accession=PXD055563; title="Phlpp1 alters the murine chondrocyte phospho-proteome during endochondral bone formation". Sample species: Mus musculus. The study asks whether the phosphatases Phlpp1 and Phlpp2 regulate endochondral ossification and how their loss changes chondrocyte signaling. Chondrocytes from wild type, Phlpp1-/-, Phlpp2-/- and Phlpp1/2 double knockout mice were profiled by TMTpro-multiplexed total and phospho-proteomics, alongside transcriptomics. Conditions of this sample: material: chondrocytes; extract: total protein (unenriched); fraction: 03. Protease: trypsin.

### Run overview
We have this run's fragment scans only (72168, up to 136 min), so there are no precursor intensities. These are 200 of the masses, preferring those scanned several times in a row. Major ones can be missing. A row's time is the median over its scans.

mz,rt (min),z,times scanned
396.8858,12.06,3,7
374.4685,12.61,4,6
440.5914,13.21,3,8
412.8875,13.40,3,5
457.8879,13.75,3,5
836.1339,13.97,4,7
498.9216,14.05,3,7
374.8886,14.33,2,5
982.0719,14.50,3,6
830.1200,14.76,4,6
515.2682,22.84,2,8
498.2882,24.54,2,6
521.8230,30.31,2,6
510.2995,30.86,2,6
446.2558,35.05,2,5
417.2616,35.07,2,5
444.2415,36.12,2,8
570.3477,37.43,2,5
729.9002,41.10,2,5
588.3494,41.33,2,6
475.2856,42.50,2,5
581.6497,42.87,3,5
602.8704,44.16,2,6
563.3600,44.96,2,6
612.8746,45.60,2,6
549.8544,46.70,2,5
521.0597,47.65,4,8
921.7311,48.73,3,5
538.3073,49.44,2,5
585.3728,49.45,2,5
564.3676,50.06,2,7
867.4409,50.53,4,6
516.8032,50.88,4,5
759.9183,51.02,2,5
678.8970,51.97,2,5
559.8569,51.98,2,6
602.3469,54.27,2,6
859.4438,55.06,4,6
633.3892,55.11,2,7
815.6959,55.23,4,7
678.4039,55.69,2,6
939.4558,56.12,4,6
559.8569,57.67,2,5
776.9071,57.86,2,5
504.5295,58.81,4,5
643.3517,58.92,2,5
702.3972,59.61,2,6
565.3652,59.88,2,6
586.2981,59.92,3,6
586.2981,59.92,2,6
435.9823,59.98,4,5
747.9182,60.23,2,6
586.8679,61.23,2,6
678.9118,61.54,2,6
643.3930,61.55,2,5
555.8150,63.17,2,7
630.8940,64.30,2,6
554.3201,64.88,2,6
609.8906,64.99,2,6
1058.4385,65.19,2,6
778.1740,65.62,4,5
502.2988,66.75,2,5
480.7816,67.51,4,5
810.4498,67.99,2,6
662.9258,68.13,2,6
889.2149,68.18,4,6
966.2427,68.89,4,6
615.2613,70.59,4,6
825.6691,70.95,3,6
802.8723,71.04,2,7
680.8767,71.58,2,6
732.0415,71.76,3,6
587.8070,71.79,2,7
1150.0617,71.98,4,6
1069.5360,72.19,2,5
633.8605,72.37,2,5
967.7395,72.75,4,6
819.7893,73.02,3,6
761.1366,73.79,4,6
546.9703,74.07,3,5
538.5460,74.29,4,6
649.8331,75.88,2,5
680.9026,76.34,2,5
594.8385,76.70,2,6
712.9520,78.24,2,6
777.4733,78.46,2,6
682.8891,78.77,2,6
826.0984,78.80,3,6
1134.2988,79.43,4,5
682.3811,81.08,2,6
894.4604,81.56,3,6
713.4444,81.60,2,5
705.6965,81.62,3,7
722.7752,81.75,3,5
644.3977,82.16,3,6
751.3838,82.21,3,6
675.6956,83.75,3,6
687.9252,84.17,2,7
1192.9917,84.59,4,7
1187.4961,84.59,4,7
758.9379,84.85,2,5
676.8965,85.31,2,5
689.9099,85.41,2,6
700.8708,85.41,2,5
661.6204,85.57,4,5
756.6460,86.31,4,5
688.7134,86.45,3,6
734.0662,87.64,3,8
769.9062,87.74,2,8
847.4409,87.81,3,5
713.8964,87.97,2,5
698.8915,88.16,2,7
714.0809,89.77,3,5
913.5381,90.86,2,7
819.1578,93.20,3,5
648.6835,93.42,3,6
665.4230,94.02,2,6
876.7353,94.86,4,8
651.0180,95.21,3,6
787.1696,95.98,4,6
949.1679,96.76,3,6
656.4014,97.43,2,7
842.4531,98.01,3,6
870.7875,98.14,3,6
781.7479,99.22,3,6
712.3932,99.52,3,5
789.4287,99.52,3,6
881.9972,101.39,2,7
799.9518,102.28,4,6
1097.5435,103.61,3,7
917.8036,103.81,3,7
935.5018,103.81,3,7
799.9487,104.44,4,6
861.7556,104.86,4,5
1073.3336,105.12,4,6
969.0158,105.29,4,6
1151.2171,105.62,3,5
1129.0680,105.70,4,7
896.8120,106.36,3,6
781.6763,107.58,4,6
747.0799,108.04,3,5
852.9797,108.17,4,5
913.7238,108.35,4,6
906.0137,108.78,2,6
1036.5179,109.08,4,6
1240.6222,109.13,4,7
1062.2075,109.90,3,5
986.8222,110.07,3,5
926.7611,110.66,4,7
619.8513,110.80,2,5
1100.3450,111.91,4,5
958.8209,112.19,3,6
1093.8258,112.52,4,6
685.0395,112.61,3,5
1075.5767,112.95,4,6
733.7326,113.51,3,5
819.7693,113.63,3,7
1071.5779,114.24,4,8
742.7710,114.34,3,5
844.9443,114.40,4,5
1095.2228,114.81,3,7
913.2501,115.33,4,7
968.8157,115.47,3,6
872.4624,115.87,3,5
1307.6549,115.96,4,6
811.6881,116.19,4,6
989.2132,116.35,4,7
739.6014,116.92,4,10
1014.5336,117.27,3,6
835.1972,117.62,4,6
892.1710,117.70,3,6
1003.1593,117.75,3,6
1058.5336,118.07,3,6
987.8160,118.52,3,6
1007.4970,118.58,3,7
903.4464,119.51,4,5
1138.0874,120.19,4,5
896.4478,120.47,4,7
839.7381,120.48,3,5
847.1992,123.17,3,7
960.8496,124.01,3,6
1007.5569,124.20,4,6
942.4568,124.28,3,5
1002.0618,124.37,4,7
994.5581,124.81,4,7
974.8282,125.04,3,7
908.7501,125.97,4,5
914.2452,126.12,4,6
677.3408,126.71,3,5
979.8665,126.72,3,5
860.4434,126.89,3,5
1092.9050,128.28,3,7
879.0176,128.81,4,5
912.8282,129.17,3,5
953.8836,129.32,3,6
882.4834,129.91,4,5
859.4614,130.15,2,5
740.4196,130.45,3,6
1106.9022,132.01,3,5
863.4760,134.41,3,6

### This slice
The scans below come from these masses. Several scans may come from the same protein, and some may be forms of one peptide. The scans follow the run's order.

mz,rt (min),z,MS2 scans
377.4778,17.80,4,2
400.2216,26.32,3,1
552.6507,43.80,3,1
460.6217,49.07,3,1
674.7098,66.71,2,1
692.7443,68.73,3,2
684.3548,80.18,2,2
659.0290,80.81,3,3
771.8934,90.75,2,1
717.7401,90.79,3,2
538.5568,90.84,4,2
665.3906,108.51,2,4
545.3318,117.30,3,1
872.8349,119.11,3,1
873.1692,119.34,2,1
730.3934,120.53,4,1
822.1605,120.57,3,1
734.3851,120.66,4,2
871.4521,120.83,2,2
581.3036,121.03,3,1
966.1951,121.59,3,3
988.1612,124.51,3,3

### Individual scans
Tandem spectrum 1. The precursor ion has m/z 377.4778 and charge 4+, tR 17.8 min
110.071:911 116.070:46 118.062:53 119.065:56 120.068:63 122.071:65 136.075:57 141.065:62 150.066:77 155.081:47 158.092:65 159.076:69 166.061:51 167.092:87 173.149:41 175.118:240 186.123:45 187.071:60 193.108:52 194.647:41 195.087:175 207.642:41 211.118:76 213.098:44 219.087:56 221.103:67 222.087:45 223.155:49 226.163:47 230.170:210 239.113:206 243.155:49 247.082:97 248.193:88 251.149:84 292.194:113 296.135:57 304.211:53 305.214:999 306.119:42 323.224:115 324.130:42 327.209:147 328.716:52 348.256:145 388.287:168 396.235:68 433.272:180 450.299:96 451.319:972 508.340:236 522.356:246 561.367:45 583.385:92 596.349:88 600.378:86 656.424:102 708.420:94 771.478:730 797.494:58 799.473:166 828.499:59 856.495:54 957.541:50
Assigned peaks: 451.319 (y1 +K[TMTpro]), 226.163 (y1^2), 522.356 (y2 +A), 708.420 (y4 +GE), 561.367 (b3 +AGK[TMTpro]), 799.473 (b5 +TH), 856.495 (b6 +G), 771.478 (a5), 828.499 (a6), 296.135 (THG internal), 306.119 (HGE-H2O internal), 324.130 (HGE internal), 110.071 (Imm-H), 305.214 (whole tag)
First choice: AGK[TMTpro]THGEAK[TMTpro], 98%
Source protein: Nucleolin (Ncl, P09405)

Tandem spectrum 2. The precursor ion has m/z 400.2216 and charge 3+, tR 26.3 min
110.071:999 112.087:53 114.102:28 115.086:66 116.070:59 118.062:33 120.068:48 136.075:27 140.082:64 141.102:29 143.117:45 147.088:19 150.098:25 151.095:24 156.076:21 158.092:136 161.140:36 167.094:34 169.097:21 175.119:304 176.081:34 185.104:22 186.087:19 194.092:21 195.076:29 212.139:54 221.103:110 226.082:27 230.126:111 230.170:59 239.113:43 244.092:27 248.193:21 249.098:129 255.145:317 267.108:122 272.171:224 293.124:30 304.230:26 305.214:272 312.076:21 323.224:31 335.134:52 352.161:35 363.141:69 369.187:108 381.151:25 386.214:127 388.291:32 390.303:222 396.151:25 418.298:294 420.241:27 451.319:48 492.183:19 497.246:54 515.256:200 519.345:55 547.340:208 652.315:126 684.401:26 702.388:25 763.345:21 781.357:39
Assigned peaks: 175.119 (y1 +R), 272.171 (y2 +P), 386.214 (y3 +N), 515.256 (y4 +E), 652.315 (y5 +H), 781.357 (y6 +E), 418.298 (b1 +[TMTpro]-L), 547.340 (b2 +E), 684.401 (b3 +H), 158.092 (y1-NH3), 255.145 (y2-NH3), 369.187 (y3-NH3), 497.246 (y4-H2O), 763.345 (y6-H2O), 390.303 (a1), 519.345 (a2), 226.082 (EN-H2O internal), 239.113 (EH-CO internal), 244.092 (EN internal), 249.098 (EH-H2O internal), 267.108 (EH internal), 363.141 (HEN-H2O internal), 381.151 (HEN internal), 396.151 (EHE internal), 110.071 (Imm-H), 112.087 (Imm-R-NH3), 305.214 (whole tag)
First choice: [TMTpro]-LEHENPR, 99%
Source protein: Presequence protease, mitochondrial (Pitrm1, Q8K411)

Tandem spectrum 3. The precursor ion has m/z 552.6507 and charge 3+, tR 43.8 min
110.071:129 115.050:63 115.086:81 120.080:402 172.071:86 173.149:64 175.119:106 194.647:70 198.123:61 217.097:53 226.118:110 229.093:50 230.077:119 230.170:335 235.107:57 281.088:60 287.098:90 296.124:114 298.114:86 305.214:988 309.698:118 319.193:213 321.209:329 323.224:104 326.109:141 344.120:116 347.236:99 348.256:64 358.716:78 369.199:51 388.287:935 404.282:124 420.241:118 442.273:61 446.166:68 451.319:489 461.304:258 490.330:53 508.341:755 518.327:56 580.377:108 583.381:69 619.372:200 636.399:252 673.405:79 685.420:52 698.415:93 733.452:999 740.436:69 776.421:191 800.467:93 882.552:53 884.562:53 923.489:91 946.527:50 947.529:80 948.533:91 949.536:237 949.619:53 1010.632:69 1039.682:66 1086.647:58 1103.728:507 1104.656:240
Assigned peaks: 451.319 (y1 +K[TMTpro]), 508.341 (y2 +G), 636.399 (y3 +Q), 733.452 (y4 +P), 583.381 (y5^2 +K[TMTpro]), 115.050 (b2 +GG), 172.071 (b3 +G), 229.093 (b4 +G), 344.120 (b5 +D), 923.489 (b7 +FK[TMTpro]), 490.330 (y2-H2O), 619.372 (y3-NH3), 358.716 (y4-NH3^2), 326.109 (b5-H2O), 230.077 (GGD internal), 287.098 (GGGD internal), 120.080 (Imm-F), 305.214 (whole tag)
First choice: GGGGDFK[TMTpro]PQGK[TMTpro], 99%
Source protein: Nucleolin (Ncl, P09405)

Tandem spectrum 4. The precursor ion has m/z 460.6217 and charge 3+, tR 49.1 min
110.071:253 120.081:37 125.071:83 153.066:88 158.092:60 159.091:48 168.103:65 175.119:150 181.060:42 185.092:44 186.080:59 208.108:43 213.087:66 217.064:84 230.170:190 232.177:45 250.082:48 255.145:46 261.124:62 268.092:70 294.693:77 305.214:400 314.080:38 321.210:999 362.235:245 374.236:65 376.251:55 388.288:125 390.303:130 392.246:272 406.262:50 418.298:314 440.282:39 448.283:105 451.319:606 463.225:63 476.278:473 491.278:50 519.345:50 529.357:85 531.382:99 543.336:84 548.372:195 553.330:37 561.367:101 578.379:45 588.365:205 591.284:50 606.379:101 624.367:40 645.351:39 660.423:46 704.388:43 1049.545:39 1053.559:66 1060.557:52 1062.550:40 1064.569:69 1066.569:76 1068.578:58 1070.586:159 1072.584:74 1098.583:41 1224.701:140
Assigned peaks: 451.319 (y1 +K[TMTpro]), 294.693 (y2^2 +H), 418.298 (b1 +[TMTpro]-L), 519.345 (b2 +T), 606.379 (b3 +S), 588.365 (b3-H2O), 390.303 (a1), 578.379 (a3), 110.071 (Imm-H), 305.214 (whole tag)
First choice: [TMTpro]-LTSVSHK[TMTpro], 95%
Source protein: Presequence protease, mitochondrial (Pitrm1, Q8K411)

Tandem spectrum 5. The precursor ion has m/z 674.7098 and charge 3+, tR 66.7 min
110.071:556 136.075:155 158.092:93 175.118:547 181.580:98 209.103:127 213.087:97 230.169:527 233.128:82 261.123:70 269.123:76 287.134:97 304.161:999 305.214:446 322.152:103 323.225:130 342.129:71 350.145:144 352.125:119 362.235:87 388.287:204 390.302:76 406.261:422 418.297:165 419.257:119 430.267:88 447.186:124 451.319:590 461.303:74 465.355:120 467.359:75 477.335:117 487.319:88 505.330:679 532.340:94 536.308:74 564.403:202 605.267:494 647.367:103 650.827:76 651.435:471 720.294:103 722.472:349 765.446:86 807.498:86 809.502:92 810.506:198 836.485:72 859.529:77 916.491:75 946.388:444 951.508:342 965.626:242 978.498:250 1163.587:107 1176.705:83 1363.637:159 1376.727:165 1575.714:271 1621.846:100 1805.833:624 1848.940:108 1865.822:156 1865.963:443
Assigned peaks: 451.319 (y1 +K[TMTpro]), 564.403 (y2 +L), 651.435 (y3 +S), 722.472 (y4 +A), 859.529 (y5 +H), 430.267 (y5^2), 536.308 (y7^2 +PD), 406.261 (b1 +[TMTpro]-T), 505.330 (b2 +V), 765.446 (b4 +PY), 836.485 (b5 +A), 951.508 (b6 +D), 1163.587 (b8 +PD), 650.827 (b9^2 +H), 487.319 (b2-H2O), 477.335 (a2), 350.145 (PDH internal), 447.186 (PYAD internal), 110.071 (Imm-H), 136.075 (Imm-Y), 305.214 (whole tag)
First choice: [TMTpro]-TVPYADPDHASLK[TMTpro], 99%
Source protein: Presequence protease, mitochondrial (Pitrm1, Q8K411)
Likely interfering peptide: [TMTpro]-IK[TMTpro]DPDAAK[TMTpro]PEDWDER, 4+, precursor 675.12. Ions: 175.118 (y1), 304.161 (y2), 605.267 (y4), 720.294 (y5), 946.388 (y7), 965.626 (b3)

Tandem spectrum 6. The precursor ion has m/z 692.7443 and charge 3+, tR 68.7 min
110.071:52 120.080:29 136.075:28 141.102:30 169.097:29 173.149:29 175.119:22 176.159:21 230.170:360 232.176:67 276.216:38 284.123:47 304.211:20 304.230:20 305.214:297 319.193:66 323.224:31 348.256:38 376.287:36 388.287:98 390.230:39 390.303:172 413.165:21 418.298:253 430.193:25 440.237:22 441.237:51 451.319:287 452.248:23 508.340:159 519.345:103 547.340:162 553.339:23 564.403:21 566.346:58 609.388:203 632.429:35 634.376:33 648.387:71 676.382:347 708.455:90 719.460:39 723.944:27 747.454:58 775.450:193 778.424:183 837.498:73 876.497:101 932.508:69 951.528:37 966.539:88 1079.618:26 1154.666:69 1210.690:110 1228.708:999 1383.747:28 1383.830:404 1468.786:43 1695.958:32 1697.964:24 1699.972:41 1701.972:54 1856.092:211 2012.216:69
Assigned peaks: 451.319 (y1 +K[TMTpro]), 566.346 (y2 +D), 778.424 (y4 +PD), 418.298 (b1 +[TMTpro]-L), 519.345 (b2 +T), 632.429 (b3 +L), 719.460 (b4 +S), 390.303 (a1), 305.214 (whole tag)
First choice: [TMTpro]-LTLSM[Oxidation]K[TMTpro]PDDK[TMTpro], 99%
Source protein: Presequence protease, mitochondrial (Pitrm1, Q8K411)
Likely interfering peptide: [TMTpro]-LEEVTGK[TMTpro], 2+, precursor 692.42. Ions: 508.340 (y2), 547.340 (b2), 609.388 (y3), 676.382 (b3), 708.455 (y4), 775.450 (b4), 837.498 (y5), 876.497 (b5), 966.539 (y6)

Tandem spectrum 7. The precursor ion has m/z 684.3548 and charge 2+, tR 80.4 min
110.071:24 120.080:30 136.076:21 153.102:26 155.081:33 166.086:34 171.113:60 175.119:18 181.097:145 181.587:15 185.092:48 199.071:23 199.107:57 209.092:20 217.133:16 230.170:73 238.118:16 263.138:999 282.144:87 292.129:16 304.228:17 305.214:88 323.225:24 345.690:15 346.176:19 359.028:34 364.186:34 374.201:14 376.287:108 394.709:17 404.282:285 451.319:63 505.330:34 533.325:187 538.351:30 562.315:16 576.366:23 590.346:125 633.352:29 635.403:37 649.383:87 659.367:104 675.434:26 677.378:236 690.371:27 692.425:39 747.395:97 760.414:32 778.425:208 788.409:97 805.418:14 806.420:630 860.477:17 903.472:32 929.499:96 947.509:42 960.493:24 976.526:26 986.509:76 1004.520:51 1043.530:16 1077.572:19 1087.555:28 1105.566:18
Assigned peaks: 166.086 (y1 +F), 263.138 (y2 +P), 364.186 (y3 +T), 404.282 (b1 +[TMTpro]-V), 533.325 (b2 +E), 590.346 (b3 +G), 677.378 (b4 +S), 806.420 (b5 +E), 903.472 (b6 +P), 1004.520 (b7 +T), 1105.566 (b8 +T), 346.176 (y3-H2O), 659.367 (b4-H2O), 788.409 (b5-H2O), 986.509 (b7-H2O), 1087.555 (b8-H2O), 376.287 (a1), 505.330 (a2), 649.383 (a4), 778.425 (a5), 976.526 (a7), 1077.572 (a8), 171.113 (PT-CO internal), 181.097 (PT-H2O internal), 199.107 (PT internal), 120.080 (Imm-F), 305.214 (whole tag)
First choice: [TMTpro]-VEGSEPTTPF, 99%
Source protein: Nucleolin (Ncl, P09405)

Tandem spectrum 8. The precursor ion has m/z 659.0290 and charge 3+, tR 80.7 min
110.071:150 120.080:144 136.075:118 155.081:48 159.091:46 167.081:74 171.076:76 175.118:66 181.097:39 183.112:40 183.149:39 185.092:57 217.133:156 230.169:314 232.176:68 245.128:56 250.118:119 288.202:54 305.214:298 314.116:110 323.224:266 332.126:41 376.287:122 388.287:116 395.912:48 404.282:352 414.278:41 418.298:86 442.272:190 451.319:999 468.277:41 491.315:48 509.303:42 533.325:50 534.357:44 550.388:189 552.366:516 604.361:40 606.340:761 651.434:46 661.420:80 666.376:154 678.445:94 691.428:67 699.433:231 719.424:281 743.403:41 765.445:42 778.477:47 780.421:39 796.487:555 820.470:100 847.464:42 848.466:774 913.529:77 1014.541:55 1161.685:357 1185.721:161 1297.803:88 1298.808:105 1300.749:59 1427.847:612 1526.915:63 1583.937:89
Assigned peaks: 451.319 (y1 +K[TMTpro]), 552.366 (y2 +T), 699.433 (y3 +F), 796.487 (y4 +P), 404.282 (b1 +[TMTpro]-V), 491.315 (b2 +S), 606.340 (b3 +D), 719.424 (b4 +I), 848.466 (b5 +E), 534.357 (y2-H2O), 778.477 (y4-H2O), 1014.541 (b7-H2O), 376.287 (a1), 691.428 (a4), 820.470 (a5), 167.081 (PS-H2O internal), 185.092 (PS internal), 217.133 (PF-CO internal), 245.128 (PF internal), 314.116 (PSM[Oxidation]-H2O internal), 332.126 (PSM[Oxidation] internal), 120.080 (Imm-F), 305.214 (whole tag)
First choice: [TMTpro]-VSDIEPSM[Oxidation]PFTK[TMTpro], 99%
Source protein: Presequence protease, mitochondrial (Pitrm1, Q8K411)

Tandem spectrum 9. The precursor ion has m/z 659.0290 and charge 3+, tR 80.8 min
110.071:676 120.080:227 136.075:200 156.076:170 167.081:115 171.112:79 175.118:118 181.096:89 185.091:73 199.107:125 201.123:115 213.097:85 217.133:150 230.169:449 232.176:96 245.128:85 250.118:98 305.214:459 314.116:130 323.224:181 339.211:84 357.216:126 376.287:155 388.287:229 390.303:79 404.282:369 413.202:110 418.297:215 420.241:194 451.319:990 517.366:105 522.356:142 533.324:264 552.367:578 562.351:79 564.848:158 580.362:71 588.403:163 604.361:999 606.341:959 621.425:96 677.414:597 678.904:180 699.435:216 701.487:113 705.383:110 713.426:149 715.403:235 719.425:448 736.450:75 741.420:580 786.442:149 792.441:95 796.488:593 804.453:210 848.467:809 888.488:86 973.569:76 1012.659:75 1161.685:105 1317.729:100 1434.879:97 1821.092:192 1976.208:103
The same precursor as scan 8 and at about the same time. The peaks in common include that scan's b1, b3, b4, b5, y1, y2, y3 and y4.
Assigned peaks: 451.319 (y1 +K[TMTpro]), 552.367 (y2 +T), 699.435 (y3 +F), 796.488 (y4 +P), 404.282 (b1 +[TMTpro]-V), 606.341 (b3 +SD), 719.425 (b4 +I), 848.467 (b5 +E), 376.287 (a1), 120.080 (Imm-F), 305.214 (whole tag)
First choice: [TMTpro]-VSDIEPSM[Oxidation]PFTK[TMTpro], 99%
Source protein: Presequence protease, mitochondrial (Pitrm1, Q8K411)

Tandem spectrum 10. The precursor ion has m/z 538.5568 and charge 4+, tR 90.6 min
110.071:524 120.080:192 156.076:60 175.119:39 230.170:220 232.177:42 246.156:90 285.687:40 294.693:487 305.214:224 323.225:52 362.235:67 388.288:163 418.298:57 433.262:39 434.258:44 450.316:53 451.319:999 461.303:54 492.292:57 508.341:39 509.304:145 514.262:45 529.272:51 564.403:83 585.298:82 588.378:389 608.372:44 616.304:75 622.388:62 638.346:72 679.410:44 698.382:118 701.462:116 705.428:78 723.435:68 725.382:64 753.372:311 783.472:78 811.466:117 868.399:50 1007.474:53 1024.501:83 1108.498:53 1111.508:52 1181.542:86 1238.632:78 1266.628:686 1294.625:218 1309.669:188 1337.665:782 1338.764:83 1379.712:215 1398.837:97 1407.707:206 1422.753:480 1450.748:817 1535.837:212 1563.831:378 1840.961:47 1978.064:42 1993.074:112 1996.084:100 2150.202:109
Assigned peaks: 451.319 (y1 +K[TMTpro]), 588.378 (y2 +H), 294.693 (y2^2), 701.462 (y3 +L), 1398.837 (y9), 362.235 (b1 +[TMTpro]-G), 509.304 (b2 +F), 638.346 (b3 +E), 753.372 (b4 +D), 868.399 (b5 +D), 1024.501 (b6 +R), 1266.628 (b8 +IE), 1337.665 (b9 +A), 1450.748 (b10 +L), 1563.831 (b11 +L), 1007.474 (b6-NH3), 725.382 (a4), 1238.632 (a8), 1309.669 (a9), 1422.753 (a10), 1535.837 (a11), 514.262 (DRIE internal), 110.071 (Imm-H), 120.080 (Imm-F), 305.214 (whole tag)
First choice: [TMTpro]-GFEDDRIEALLHK[TMTpro], 99%
Source protein: Presequence protease, mitochondrial (Pitrm1, Q8K411)

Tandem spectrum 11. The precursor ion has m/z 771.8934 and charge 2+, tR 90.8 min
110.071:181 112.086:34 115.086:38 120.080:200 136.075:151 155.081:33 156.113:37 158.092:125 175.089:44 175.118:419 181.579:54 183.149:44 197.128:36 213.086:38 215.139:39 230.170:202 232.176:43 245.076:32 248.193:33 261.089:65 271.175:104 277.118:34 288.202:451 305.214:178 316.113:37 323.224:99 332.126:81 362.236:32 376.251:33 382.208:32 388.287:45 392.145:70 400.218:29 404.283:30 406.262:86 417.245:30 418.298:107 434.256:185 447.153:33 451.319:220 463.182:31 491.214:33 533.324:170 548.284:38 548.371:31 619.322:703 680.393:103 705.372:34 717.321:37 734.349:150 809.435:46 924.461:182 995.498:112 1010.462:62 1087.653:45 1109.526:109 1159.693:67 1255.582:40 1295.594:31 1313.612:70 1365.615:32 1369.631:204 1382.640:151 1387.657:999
Assigned peaks: 175.118 (y1 +R), 288.202 (y2 +I), 417.245 (y3 +E), 548.284 (y4 +M), 619.322 (y5 +A), 734.349 (y6 +D), 1010.462 (y8 +FE), 1109.526 (y9 +V), 434.256 (b1 +[TMTpro]-E), 533.324 (b2 +V), 680.393 (b3 +F), 809.435 (b4 +E), 924.461 (b5 +D), 995.498 (b6 +A), 1255.582 (b8 +ME), 158.092 (y1-NH3), 271.175 (y2-NH3), 400.218 (y3-NH3), 717.321 (y6-NH3), 406.262 (a1), 245.076 (ED internal), 261.089 (ME internal), 277.118 (FE internal), 316.113 (EDA internal), 332.126 (AME internal), 392.145 (FED internal), 447.153 (EDAM internal), 463.182 (FEDA internal), 491.214 (VFED internal), 112.086 (Imm-R-NH3), 120.080 (Imm-F), 305.214 (whole tag)
First choice: [TMTpro]-EVFEDAMEIR, 99%
Source protein: Nucleolin (Ncl, P09405)

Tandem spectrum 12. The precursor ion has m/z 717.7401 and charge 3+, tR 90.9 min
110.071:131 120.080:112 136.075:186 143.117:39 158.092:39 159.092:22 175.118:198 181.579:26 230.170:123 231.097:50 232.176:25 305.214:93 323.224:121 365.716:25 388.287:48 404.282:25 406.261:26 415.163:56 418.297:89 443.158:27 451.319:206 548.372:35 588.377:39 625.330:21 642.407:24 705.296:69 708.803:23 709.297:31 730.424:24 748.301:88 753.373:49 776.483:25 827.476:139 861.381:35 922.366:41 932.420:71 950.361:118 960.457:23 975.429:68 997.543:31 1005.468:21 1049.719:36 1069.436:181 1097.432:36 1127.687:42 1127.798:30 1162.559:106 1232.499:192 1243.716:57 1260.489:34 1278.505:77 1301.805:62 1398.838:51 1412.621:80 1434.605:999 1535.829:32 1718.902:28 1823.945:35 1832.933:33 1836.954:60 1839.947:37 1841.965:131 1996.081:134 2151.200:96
Same neutral mass as scan 10, in a different charge state and at about the same time. Recurring here: that scan's b4, y1, y2 and y9.
Assigned peaks: 451.319 (y1 +K[TMTpro]), 588.377 (y2 +H), 642.407 (y8^2), 1398.838 (y9 +D), 753.373 (b4), 2151.200 (precursor), 110.071 (Imm-H), 120.080 (Imm-F), 305.214 (whole tag)
First choice: [TMTpro]-GFEDDRIEALLHK[TMTpro], 90%
Source protein: Presequence protease, mitochondrial (Pitrm1, Q8K411)

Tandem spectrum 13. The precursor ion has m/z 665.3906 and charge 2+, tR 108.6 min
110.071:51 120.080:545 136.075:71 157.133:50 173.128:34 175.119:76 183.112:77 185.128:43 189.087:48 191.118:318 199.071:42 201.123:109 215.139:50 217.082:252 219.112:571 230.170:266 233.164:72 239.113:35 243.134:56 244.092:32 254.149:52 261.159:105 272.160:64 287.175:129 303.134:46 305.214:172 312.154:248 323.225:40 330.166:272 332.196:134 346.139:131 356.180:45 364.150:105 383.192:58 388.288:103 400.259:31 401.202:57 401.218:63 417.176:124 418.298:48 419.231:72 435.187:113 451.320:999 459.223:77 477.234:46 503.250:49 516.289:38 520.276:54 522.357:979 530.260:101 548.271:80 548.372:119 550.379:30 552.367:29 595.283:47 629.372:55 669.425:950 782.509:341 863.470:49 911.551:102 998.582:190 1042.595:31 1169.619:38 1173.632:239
Assigned peaks: 451.320 (y1 +K[TMTpro]), 522.357 (y2 +A), 669.425 (y3 +F), 782.509 (y4 +L), 911.551 (y5 +E), 998.582 (y6 +S), 219.112 (b2 +FA), 332.196 (b3 +I), 419.231 (b4 +S), 548.271 (b5 +E), 401.218 (b4-H2O), 530.260 (b5-H2O), 191.118 (a2), 520.276 (a5), 157.133 (AI-CO internal), 173.128 (IS-CO internal), 183.112 (IS-H2O internal), 185.128 (AI internal), 189.087 (SE-CO internal), 199.071 (SE-H2O internal), 201.123 (IS internal), 215.139 (EL-CO internal), 217.082 (SE internal), 233.164 (LF-CO internal), 243.134 (EL internal), 254.149 (AIS-H2O internal), 261.159 (LF internal), 272.160 (AIS internal), 312.154 (ISE-H2O internal), 330.166 (ISE internal), 401.202 (AISE internal), 477.234 (SELF internal), 120.080 (Imm-F), 305.214 (whole tag)
First choice: FAISELFAK[TMTpro], 99%
Source protein: Nucleolin (Ncl, P09405)

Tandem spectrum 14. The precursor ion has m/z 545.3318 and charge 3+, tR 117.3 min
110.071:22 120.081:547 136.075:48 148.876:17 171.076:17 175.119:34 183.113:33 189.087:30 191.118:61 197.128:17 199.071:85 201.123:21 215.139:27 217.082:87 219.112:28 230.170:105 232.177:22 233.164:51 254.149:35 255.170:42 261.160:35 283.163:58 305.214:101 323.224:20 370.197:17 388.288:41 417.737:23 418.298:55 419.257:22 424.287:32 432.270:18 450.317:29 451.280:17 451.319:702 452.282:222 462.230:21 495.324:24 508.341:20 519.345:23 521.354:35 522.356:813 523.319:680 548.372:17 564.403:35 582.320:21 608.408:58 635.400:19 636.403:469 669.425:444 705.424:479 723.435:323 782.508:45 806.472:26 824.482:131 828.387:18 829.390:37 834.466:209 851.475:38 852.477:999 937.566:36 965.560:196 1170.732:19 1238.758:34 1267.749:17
Relative to scan 13, the neutral mass is about 304.21 Da heavier. Recurring here: that scan's y1, y2, y3 and y4. Moved by the same mass: scan 13's b2 to 523.319, b3 to 636.403, b4 to 723.435, b5 to 852.477.
Assigned peaks: 451.319 (y1 +K[TMTpro]), 522.356 (y2 +A), 669.425 (y3 +F), 782.508 (y4 +L), 452.282 (b1 +[TMTpro]-F), 523.319 (b2 +A), 636.403 (b3 +I), 723.435 (b4 +S), 852.477 (b5 +E), 965.560 (b6 +L), 705.424 (b4-H2O), 834.466 (b5-H2O), 424.287 (a1), 495.324 (a2), 608.408 (a3), 824.482 (a5), 937.566 (a6), 183.113 (IS-H2O internal), 189.087 (SE-CO internal), 191.118 (FA-CO internal), 199.071 (SE-H2O internal), 201.123 (IS internal), 217.082 (SE internal), 219.112 (FA internal), 233.164 (LF-CO internal), 261.160 (LF internal), 120.081 (Imm-F), 305.214 (whole tag)
First choice: [TMTpro]-FAISELFAK[TMTpro], 99%
Source protein: Nucleolin (Ncl, P09405)

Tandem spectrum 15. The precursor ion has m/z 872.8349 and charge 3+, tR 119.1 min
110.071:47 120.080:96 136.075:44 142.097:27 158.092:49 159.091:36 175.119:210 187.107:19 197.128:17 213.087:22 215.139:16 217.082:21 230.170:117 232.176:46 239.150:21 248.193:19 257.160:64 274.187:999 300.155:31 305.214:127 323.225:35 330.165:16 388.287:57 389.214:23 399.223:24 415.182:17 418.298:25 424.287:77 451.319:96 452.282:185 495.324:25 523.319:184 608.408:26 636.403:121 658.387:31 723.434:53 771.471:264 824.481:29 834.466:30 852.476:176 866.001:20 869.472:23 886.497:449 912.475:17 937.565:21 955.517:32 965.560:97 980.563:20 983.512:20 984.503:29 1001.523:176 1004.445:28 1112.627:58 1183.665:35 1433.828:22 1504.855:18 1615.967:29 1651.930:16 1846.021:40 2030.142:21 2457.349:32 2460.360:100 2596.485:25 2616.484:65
Relative to scan 14, the neutral mass is about 982.51 Da heavier. Recurring here: scan 14's b1, b2, b3, b4, b5 and b6. Shifted by that mass: that scan's y1 to 1433.828 (y10 here), y2 to 1504.855 (y11 here), y3 to 1651.930 (y12 here).
Assigned peaks: 175.119 (y1 +R), 274.187 (y2 +V), 389.214 (y3 +D), 658.387 (y6 +AVV), 771.471 (y7 +L), 886.497 (y8 +D), 1001.523 (y9 +N[Deamidated]), 1433.828 (y10 +K[TMTpro]), 1504.855 (y11 +A), 1651.930 (y12 +F), 452.282 (b1 +[TMTpro]-F), 523.319 (b2 +A), 636.403 (b3 +I), 723.434 (b4 +S), 852.476 (b5 +E), 965.560 (b6 +L), 1112.627 (b7 +F), 1183.665 (b8 +A), 1615.967 (b9 +K[TMTpro]), 866.001 (b10^2 +N[Deamidated]), 1846.021 (b11 +D), 2030.142 (b13 +LA), 158.092 (y1-NH3), 257.160 (y2-NH3), 869.472 (y8-NH3), 983.512 (y9-H2O), 984.503 (y9-NH3), 834.466 (b5-H2O), 424.287 (a1), 495.324 (a2), 608.408 (a3), 824.481 (a5), 937.565 (a6), 2616.484 (precursor), 217.082 (SE internal), 300.155 (DLA internal), 330.165 (ISE internal), 399.223 (DLAV internal), 415.182 (N[Deamidated]DLA internal), 120.080 (Imm-F), 305.214 (whole tag)
First choice: [TMTpro]-FAISELFAK[TMTpro]N[Deamidated]DLAVVDVR, 99%
Source protein: Nucleolin (Ncl, P09405)

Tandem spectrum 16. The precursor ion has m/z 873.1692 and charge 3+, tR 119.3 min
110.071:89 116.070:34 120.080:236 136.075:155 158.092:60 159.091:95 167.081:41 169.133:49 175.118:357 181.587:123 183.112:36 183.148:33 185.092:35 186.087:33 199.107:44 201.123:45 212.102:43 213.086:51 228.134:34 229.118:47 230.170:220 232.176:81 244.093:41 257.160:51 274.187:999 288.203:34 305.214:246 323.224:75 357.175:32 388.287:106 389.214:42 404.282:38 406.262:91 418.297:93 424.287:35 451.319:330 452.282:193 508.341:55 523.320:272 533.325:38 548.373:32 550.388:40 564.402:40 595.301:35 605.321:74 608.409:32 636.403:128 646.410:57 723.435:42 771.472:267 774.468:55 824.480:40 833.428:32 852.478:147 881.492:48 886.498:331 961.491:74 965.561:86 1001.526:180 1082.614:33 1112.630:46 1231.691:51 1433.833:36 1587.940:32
Assigned peaks: 175.118 (y1 +R), 274.187 (y2 +V), 389.214 (y3 +D), 771.472 (y7), 886.498 (y8 +D), 1001.526 (y9 +N[Deamidated]), 1433.833 (y10 +K[TMTpro]), 452.282 (b1 +[TMTpro]-F), 523.320 (b2 +A), 636.403 (b3 +I), 723.435 (b4 +S), 852.478 (b5 +E), 965.561 (b6 +L), 1112.630 (b7 +F), 158.092 (y1-NH3), 257.160 (y2-NH3), 424.287 (a1), 608.409 (a3), 824.480 (a5), 183.112 (IS-H2O internal), 201.123 (IS internal), 229.118 (DL internal), 120.080 (Imm-F), 305.214 (whole tag)
First choice: [TMTpro]-FAISELFAK[TMTpro]N[Deamidated]DLAVVDVR picked at isotope +1, 90%
Source protein: Nucleolin (Ncl, P09405)

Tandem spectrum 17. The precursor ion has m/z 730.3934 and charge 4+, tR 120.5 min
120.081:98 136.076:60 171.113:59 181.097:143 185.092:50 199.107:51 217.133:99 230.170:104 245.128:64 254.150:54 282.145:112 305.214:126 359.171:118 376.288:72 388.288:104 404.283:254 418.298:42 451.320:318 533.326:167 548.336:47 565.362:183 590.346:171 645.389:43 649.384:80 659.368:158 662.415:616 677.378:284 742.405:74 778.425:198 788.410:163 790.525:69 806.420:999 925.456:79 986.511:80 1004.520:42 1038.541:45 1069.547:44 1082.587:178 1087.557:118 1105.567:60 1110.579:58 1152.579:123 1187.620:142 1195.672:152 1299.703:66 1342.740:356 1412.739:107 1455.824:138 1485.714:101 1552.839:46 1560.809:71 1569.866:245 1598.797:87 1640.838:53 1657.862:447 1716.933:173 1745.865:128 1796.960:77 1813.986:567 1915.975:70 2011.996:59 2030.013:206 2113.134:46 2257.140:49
Assigned peaks: none made
First choice: no confident match

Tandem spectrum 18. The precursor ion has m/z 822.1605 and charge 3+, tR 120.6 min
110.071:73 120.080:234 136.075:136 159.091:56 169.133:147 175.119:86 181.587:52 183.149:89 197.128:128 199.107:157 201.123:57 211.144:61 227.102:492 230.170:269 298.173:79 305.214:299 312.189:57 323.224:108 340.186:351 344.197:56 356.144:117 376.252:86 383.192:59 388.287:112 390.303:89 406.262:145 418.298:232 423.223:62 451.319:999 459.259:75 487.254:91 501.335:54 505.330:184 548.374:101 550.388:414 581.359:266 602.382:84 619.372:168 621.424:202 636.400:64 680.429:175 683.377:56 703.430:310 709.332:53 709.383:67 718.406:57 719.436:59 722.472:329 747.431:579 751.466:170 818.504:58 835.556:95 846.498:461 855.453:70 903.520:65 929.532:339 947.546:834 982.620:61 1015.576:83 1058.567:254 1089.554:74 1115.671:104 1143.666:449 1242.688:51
Assigned peaks: 451.319 (y1 +K[TMTpro]), 550.388 (y2 +V), 621.424 (y3 +A), 722.472 (y4 +T), 835.556 (y5 +L), 982.620 (y6 +F), 406.262 (b1 +[TMTpro]-T), 505.330 (b2 +V), 619.372 (b3 +N), 747.431 (b4 +Q), 846.498 (b5 +V), 947.546 (b6 +T), 1143.666 (b8 +PV), 929.532 (b6-H2O), 719.436 (a4), 818.504 (a5), 1115.671 (a8), 169.133 (PV-CO internal), 197.128 (PV internal), 199.107 (TP internal), 201.123 (VT internal), 227.102 (PE internal), 298.173 (VTP internal), 340.186 (PEL internal), 423.223 (PVPE internal), 487.254 (PELF internal), 683.377 (PVPELF internal), 120.080 (Imm-F), 305.214 (whole tag)
First choice: [TMTpro]-TVNQVTPVPELFLTAVK[TMTpro], 99%
Source protein: Presequence protease, mitochondrial (Pitrm1, Q8K411)

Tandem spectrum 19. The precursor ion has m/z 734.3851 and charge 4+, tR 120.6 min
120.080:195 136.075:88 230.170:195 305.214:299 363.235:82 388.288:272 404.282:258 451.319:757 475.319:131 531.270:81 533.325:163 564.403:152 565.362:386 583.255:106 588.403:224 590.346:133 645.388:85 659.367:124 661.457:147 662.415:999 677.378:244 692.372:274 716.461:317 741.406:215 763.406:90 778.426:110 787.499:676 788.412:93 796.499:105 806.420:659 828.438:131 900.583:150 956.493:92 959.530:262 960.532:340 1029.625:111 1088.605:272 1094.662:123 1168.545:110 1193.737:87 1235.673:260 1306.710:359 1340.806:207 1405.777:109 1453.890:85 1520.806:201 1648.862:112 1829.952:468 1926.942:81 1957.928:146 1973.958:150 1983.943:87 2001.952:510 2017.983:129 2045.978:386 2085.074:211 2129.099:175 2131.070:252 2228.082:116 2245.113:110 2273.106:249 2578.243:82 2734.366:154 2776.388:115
Assigned peaks: none made
First choice: no confident match

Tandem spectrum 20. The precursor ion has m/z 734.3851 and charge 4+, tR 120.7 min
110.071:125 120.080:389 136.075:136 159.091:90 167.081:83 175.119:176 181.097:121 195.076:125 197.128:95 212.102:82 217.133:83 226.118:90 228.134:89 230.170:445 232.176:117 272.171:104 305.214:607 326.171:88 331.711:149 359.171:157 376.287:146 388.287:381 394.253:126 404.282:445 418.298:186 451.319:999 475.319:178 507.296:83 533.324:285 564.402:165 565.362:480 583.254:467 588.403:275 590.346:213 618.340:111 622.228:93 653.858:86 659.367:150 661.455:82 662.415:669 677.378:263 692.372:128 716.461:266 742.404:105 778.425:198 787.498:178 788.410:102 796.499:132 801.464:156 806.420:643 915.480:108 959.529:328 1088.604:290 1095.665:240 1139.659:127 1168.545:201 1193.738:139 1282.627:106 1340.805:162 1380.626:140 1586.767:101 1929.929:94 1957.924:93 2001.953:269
Assigned peaks: none made
First choice: no confident match

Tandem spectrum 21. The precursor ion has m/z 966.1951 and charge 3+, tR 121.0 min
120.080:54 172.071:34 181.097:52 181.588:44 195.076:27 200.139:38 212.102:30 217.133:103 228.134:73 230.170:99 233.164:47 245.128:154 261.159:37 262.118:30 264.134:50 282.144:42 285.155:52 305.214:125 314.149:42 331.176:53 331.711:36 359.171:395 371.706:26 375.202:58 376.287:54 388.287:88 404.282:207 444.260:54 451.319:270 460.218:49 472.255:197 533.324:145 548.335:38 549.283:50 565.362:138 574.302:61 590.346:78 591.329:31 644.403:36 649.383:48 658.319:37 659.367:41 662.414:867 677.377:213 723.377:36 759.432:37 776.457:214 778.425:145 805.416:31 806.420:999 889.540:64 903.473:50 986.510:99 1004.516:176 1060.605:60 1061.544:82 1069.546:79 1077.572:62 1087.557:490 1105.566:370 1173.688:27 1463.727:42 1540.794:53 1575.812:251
Compared with scan 7, the neutral mass is about 1528.87 Da heavier. Recurring here: scan 7's b1, b2, b3, b4, b5, b6, b7 and b8.
Assigned peaks: 451.319 (y1 +K[TMTpro]), 565.362 (y2 +N), 662.414 (y3 +P), 331.711 (y3^2), 776.457 (y4 +N), 889.540 (y5 +L), 1060.605 (y7 +GN), 1173.688 (y8 +I), 404.282 (b1 +[TMTpro]-V), 533.324 (b2 +E), 590.346 (b3 +G), 677.377 (b4 +S), 806.420 (b5 +E), 903.473 (b6 +P), 1004.516 (b7 +T), 1105.566 (b8 +T), 1463.727 (b11 +PFN), 548.335 (y2-NH3), 644.403 (y3-H2O), 759.432 (y4-NH3), 659.367 (b4-H2O), 986.510 (b7-H2O), 1087.557 (b8-H2O), 376.287 (a1), 649.383 (a4), 778.425 (a5), 1077.572 (a8), 172.071 (GN internal), 200.139 (NL-CO internal), 212.102 (NP internal), 217.133 (PF-CO internal), 228.134 (NL internal), 233.164 (LF-CO internal), 245.128 (PF internal), 261.159 (LF internal), 262.118 (FN internal), 285.155 (IGN internal), 359.171 (PFN internal), 375.202 (FNL internal), 460.218 (TPFN internal), 472.255 (PFNL internal), 658.319 (PTTPFN internal), 120.080 (Imm-F), 305.214 (whole tag)
First choice: [TMTpro]-VEGSEPTTPFNLFIGNLNPNK[TMTpro], 99%
Source protein: Nucleolin (Ncl, P09405)

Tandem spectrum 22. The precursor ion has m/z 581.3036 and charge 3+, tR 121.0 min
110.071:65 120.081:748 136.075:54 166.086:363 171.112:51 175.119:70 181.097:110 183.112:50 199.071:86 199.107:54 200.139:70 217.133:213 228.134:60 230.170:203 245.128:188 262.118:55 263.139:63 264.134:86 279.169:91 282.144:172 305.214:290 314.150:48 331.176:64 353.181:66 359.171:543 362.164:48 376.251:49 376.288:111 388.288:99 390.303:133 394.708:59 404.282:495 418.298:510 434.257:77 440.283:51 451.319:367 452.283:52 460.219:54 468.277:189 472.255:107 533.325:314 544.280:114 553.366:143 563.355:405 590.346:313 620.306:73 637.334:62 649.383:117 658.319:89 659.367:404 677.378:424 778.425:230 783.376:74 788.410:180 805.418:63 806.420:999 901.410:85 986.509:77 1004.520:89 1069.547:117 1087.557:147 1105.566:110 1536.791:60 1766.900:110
Compared with scan 7, this peptide measures about 374.19 Da heavier. Recurring here: that scan's b1, b2, b3, b4, b5, b7, b8 and y1. Moved by the same mass: that scan's y2 to 637.334 (y5 here).
Assigned peaks: 166.086 (y1 +F), 279.169 (y2 +L), 637.334 (y5 +PFN), 404.282 (b1 +[TMTpro]-V), 533.325 (b2 +E), 590.346 (b3 +G), 677.378 (b4 +S), 806.420 (b5 +E), 1004.520 (b7 +PT), 1105.566 (b8 +T), 620.306 (y5-NH3), 659.367 (b4-H2O), 788.410 (b5-H2O), 986.509 (b7-H2O), 1087.557 (b8-H2O), 376.288 (a1), 649.383 (a4), 778.425 (a5), 171.112 (PT-CO internal), 181.097 (PT-H2O internal), 199.107 (PT internal), 200.139 (NL-CO internal), 217.133 (PF-CO internal), 228.134 (NL internal), 245.128 (PF internal), 262.118 (FN internal), 359.171 (PFN internal), 460.219 (TPFN internal), 472.255 (PFNL internal), 544.280 (PTTPF internal), 658.319 (PTTPFN internal), 120.081 (Imm-F), 305.214 (whole tag)
First choice: [TMTpro]-VEGSEPTTPFNLF, 99%
Source protein: Nucleolin (Ncl, P09405)

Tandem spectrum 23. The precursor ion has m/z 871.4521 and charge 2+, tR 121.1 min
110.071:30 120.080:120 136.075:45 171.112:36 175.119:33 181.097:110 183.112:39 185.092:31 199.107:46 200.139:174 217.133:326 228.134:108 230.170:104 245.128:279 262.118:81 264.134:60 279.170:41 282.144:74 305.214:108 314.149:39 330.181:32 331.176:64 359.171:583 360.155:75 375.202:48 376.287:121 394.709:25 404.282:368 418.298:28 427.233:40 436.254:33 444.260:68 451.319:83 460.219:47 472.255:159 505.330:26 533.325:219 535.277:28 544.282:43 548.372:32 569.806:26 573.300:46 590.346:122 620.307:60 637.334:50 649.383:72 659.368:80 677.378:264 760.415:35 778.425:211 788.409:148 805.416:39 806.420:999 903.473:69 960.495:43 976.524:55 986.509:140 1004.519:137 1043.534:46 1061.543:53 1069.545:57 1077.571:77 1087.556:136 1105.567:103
Same neutral mass as scan 22, at another charge and at about the same time. Shared peaks include that scan's b2, b3, b4, b5, b7, b8, y2 and y5.
Assigned peaks: 279.170 (y2 +LF), 637.334 (y5 +PFN), 404.282 (b1 +[TMTpro]-V), 533.325 (b2 +E), 590.346 (b3 +G), 677.378 (b4 +S), 806.420 (b5 +E), 903.473 (b6 +P), 1004.519 (b7 +T), 1105.567 (b8 +T), 375.202 (y3-H2O), 620.307 (y5-NH3), 659.368 (b4-H2O), 788.409 (b5-H2O), 986.509 (b7-H2O), 1087.556 (b8-H2O), 376.287 (a1), 505.330 (a2), 649.383 (a4), 778.425 (a5), 976.524 (a7), 1077.571 (a8), 171.112 (PT-CO internal), 181.097 (PT-H2O internal), 199.107 (PT internal), 200.139 (NL-CO internal), 217.133 (PF-CO internal), 228.134 (NL internal), 245.128 (PF internal), 262.118 (FN internal), 359.171 (PFN internal), 460.219 (TPFN internal), 472.255 (PFNL internal), 120.080 (Imm-F), 305.214 (whole tag)
First choice: [TMTpro]-VEGSEPTTPFNLF, 99%
Source protein: Nucleolin (Ncl, P09405)

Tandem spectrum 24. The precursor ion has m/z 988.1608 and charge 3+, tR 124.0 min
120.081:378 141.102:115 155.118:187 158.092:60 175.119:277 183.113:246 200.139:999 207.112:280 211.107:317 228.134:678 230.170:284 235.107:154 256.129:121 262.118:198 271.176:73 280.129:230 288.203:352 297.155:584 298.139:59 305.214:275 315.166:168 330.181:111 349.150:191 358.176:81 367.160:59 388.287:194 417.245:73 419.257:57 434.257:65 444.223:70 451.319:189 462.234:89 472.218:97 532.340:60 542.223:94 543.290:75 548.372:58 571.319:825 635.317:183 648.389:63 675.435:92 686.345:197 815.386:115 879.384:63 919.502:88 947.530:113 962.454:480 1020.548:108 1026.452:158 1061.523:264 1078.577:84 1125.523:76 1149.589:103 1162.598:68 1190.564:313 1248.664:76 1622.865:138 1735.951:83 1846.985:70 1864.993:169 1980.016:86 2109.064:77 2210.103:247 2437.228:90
Against scan 11, this peptide measures about 1419.69 Da heavier. Shared peaks include that scan's y1, y2 and y3.
Assigned peaks: 175.119 (y1 +R), 288.203 (y2 +I), 417.245 (y3 +E), 635.317 (y5 +AM[Oxidation]), 879.384 (y7 +ED), 1026.452 (y8 +F), 1125.523 (y9 +V), 228.134 (b2 +NL), 315.166 (b3 +S), 462.234 (b4 +F), 158.092 (y1-NH3), 271.176 (y2-NH3), 571.319 (y5-CH4SO), 686.345 (y6-CH4SO), 367.160 (y6-NH3^2), 815.386 (y7-CH4SO), 962.454 (y8-CH4SO), 1061.523 (y9-CH4SO), 1190.564 (y10-CH4SO), 1622.865 (y11-CH4SO), 1735.951 (y12-CH4SO), 1864.993 (y13-CH4SO), 1980.016 (y14-CH4SO), 2109.064 (y15-CH4SO), 2210.103 (y16-CH4SO), 2437.228 (y18-CH4SO), 211.107 (b2-NH3), 297.155 (b3-H2O), 298.139 (b3-NH3), 444.223 (b4-H2O), 200.139 (a2), 349.150 (SFN internal), 675.435 (ELK[TMTpro] internal), 120.081 (Imm-F), 305.214 (whole tag)
First choice: NLSFNITEDELK[TMTpro]EVFEDAM[Oxidation]EIR, 90%
Source protein: Nucleolin (Ncl, P09405)

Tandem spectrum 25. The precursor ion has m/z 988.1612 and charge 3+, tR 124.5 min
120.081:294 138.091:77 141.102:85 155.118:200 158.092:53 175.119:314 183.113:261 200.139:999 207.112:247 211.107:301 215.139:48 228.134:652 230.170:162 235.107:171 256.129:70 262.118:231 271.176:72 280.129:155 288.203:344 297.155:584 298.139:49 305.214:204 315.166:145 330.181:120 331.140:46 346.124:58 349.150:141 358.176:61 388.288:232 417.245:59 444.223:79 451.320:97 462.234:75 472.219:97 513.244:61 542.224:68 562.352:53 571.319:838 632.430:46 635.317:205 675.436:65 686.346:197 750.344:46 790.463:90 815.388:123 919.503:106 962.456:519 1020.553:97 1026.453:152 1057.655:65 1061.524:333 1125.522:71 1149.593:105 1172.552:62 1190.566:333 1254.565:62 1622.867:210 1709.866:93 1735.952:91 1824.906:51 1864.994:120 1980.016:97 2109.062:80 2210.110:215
Same precursor as scan 24. The peaks in common include scan 24's b3, b4, y1, y2, y3, y5, y8 and y9.
Assigned peaks: 175.119 (y1 +R), 288.203 (y2 +I), 417.245 (y3 +E), 635.317 (y5 +AM[Oxidation]), 750.344 (y6 +D), 1026.453 (y8 +FE), 1125.522 (y9 +V), 1254.565 (y10 +E), 228.134 (b2 +NL), 315.166 (b3 +S), 462.234 (b4 +F), 158.092 (y1-NH3), 271.176 (y2-NH3), 571.319 (y5-CH4SO), 686.346 (y6-CH4SO), 815.388 (y7-CH4SO), 962.456 (y8-CH4SO), 1061.524 (y9-CH4SO), 1190.566 (y10-CH4SO), 1622.867 (y11-CH4SO), 1735.952 (y12-CH4SO), 1864.994 (y13-CH4SO), 1980.016 (y14-CH4SO), 2109.062 (y15-CH4SO), 2210.110 (y16-CH4SO), 211.107 (b2-NH3), 297.155 (b3-H2O), 298.139 (b3-NH3), 444.223 (b4-H2O), 200.139 (a2), 331.140 (SFN-H2O internal), 346.124 (TED internal), 349.150 (SFN internal), 675.436 (ELK[TMTpro] internal), 790.463 (DELK[TMTpro] internal), 120.081 (Imm-F), 305.214 (whole tag)
First choice: NLSFNITEDELK[TMTpro]EVFEDAM[Oxidation]EIR, 99%
Source protein: Nucleolin (Ncl, P09405)

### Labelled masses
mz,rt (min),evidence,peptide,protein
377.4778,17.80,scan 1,AGK[TMTpro]THGEAK[TMTpro],Ncl
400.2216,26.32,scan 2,[TMTpro]-LEHENPR,Pitrm1
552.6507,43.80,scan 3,GGGGDFK[TMTpro]PQGK[TMTpro],Ncl
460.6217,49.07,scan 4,[TMTpro]-LTSVSHK[TMTpro],Pitrm1
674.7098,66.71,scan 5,[TMTpro]-TVPYADPDHASLK[TMTpro],Pitrm1
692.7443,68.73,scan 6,[TMTpro]-LTLSM[Oxidation]K[TMTpro]PDDK[TMTpro],Pitrm1
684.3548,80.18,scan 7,[TMTpro]-VEGSEPTTPF,Ncl
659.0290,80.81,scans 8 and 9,[TMTpro]-VSDIEPSM[Oxidation]PFTK[TMTpro],Pitrm1
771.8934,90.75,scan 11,[TMTpro]-EVFEDAMEIR,Ncl
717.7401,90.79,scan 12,[TMTpro]-GFEDDRIEALLHK[TMTpro],Pitrm1
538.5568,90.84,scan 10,[TMTpro]-GFEDDRIEALLHK[TMTpro],Pitrm1
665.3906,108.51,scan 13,FAISELFAK[TMTpro],Ncl
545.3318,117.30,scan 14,[TMTpro]-FAISELFAK[TMTpro],Ncl
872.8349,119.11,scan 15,[TMTpro]-FAISELFAK[TMTpro]N[Deamidated]DLAVVDVR,Ncl
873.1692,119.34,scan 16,[TMTpro]-FAISELFAK[TMTpro]N[Deamidated]DLAVVDVR picked at isotope +1,Ncl
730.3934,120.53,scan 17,not assigned,-
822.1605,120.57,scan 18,[TMTpro]-TVNQVTPVPELFLTAVK[TMTpro],Pitrm1
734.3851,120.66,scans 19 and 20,not assigned,-
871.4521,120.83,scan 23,[TMTpro]-VEGSEPTTPFNLF,Ncl
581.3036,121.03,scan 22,[TMTpro]-VEGSEPTTPFNLF,Ncl
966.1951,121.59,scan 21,[TMTpro]-VEGSEPTTPFNLFIGNLNPNK[TMTpro],Ncl
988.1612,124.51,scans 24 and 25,NLSFNITEDELK[TMTpro]EVFEDAM[Oxidation]EIR,Ncl

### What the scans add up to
- Scans 1, 3, 7, 11, 13, 14, 15, 16, 21, 22, 23, 24 and 25: 9 peptides of Nucleolin (Ncl, P09405). These scans cover residues 7-15, 300-320, 327-344, 401-422 and 692-702 of its 707 residues.
- Scans 2, 4, 5, 6, 8, 9, 10, 12 and 18: 7 peptides of Presequence protease, mitochondrial (Pitrm1, Q8K411). These scans cover residues 50-66, 184-190, 419-431, 500-509, 562-573, 871-883 and 1000-1006 of its 1036 residues.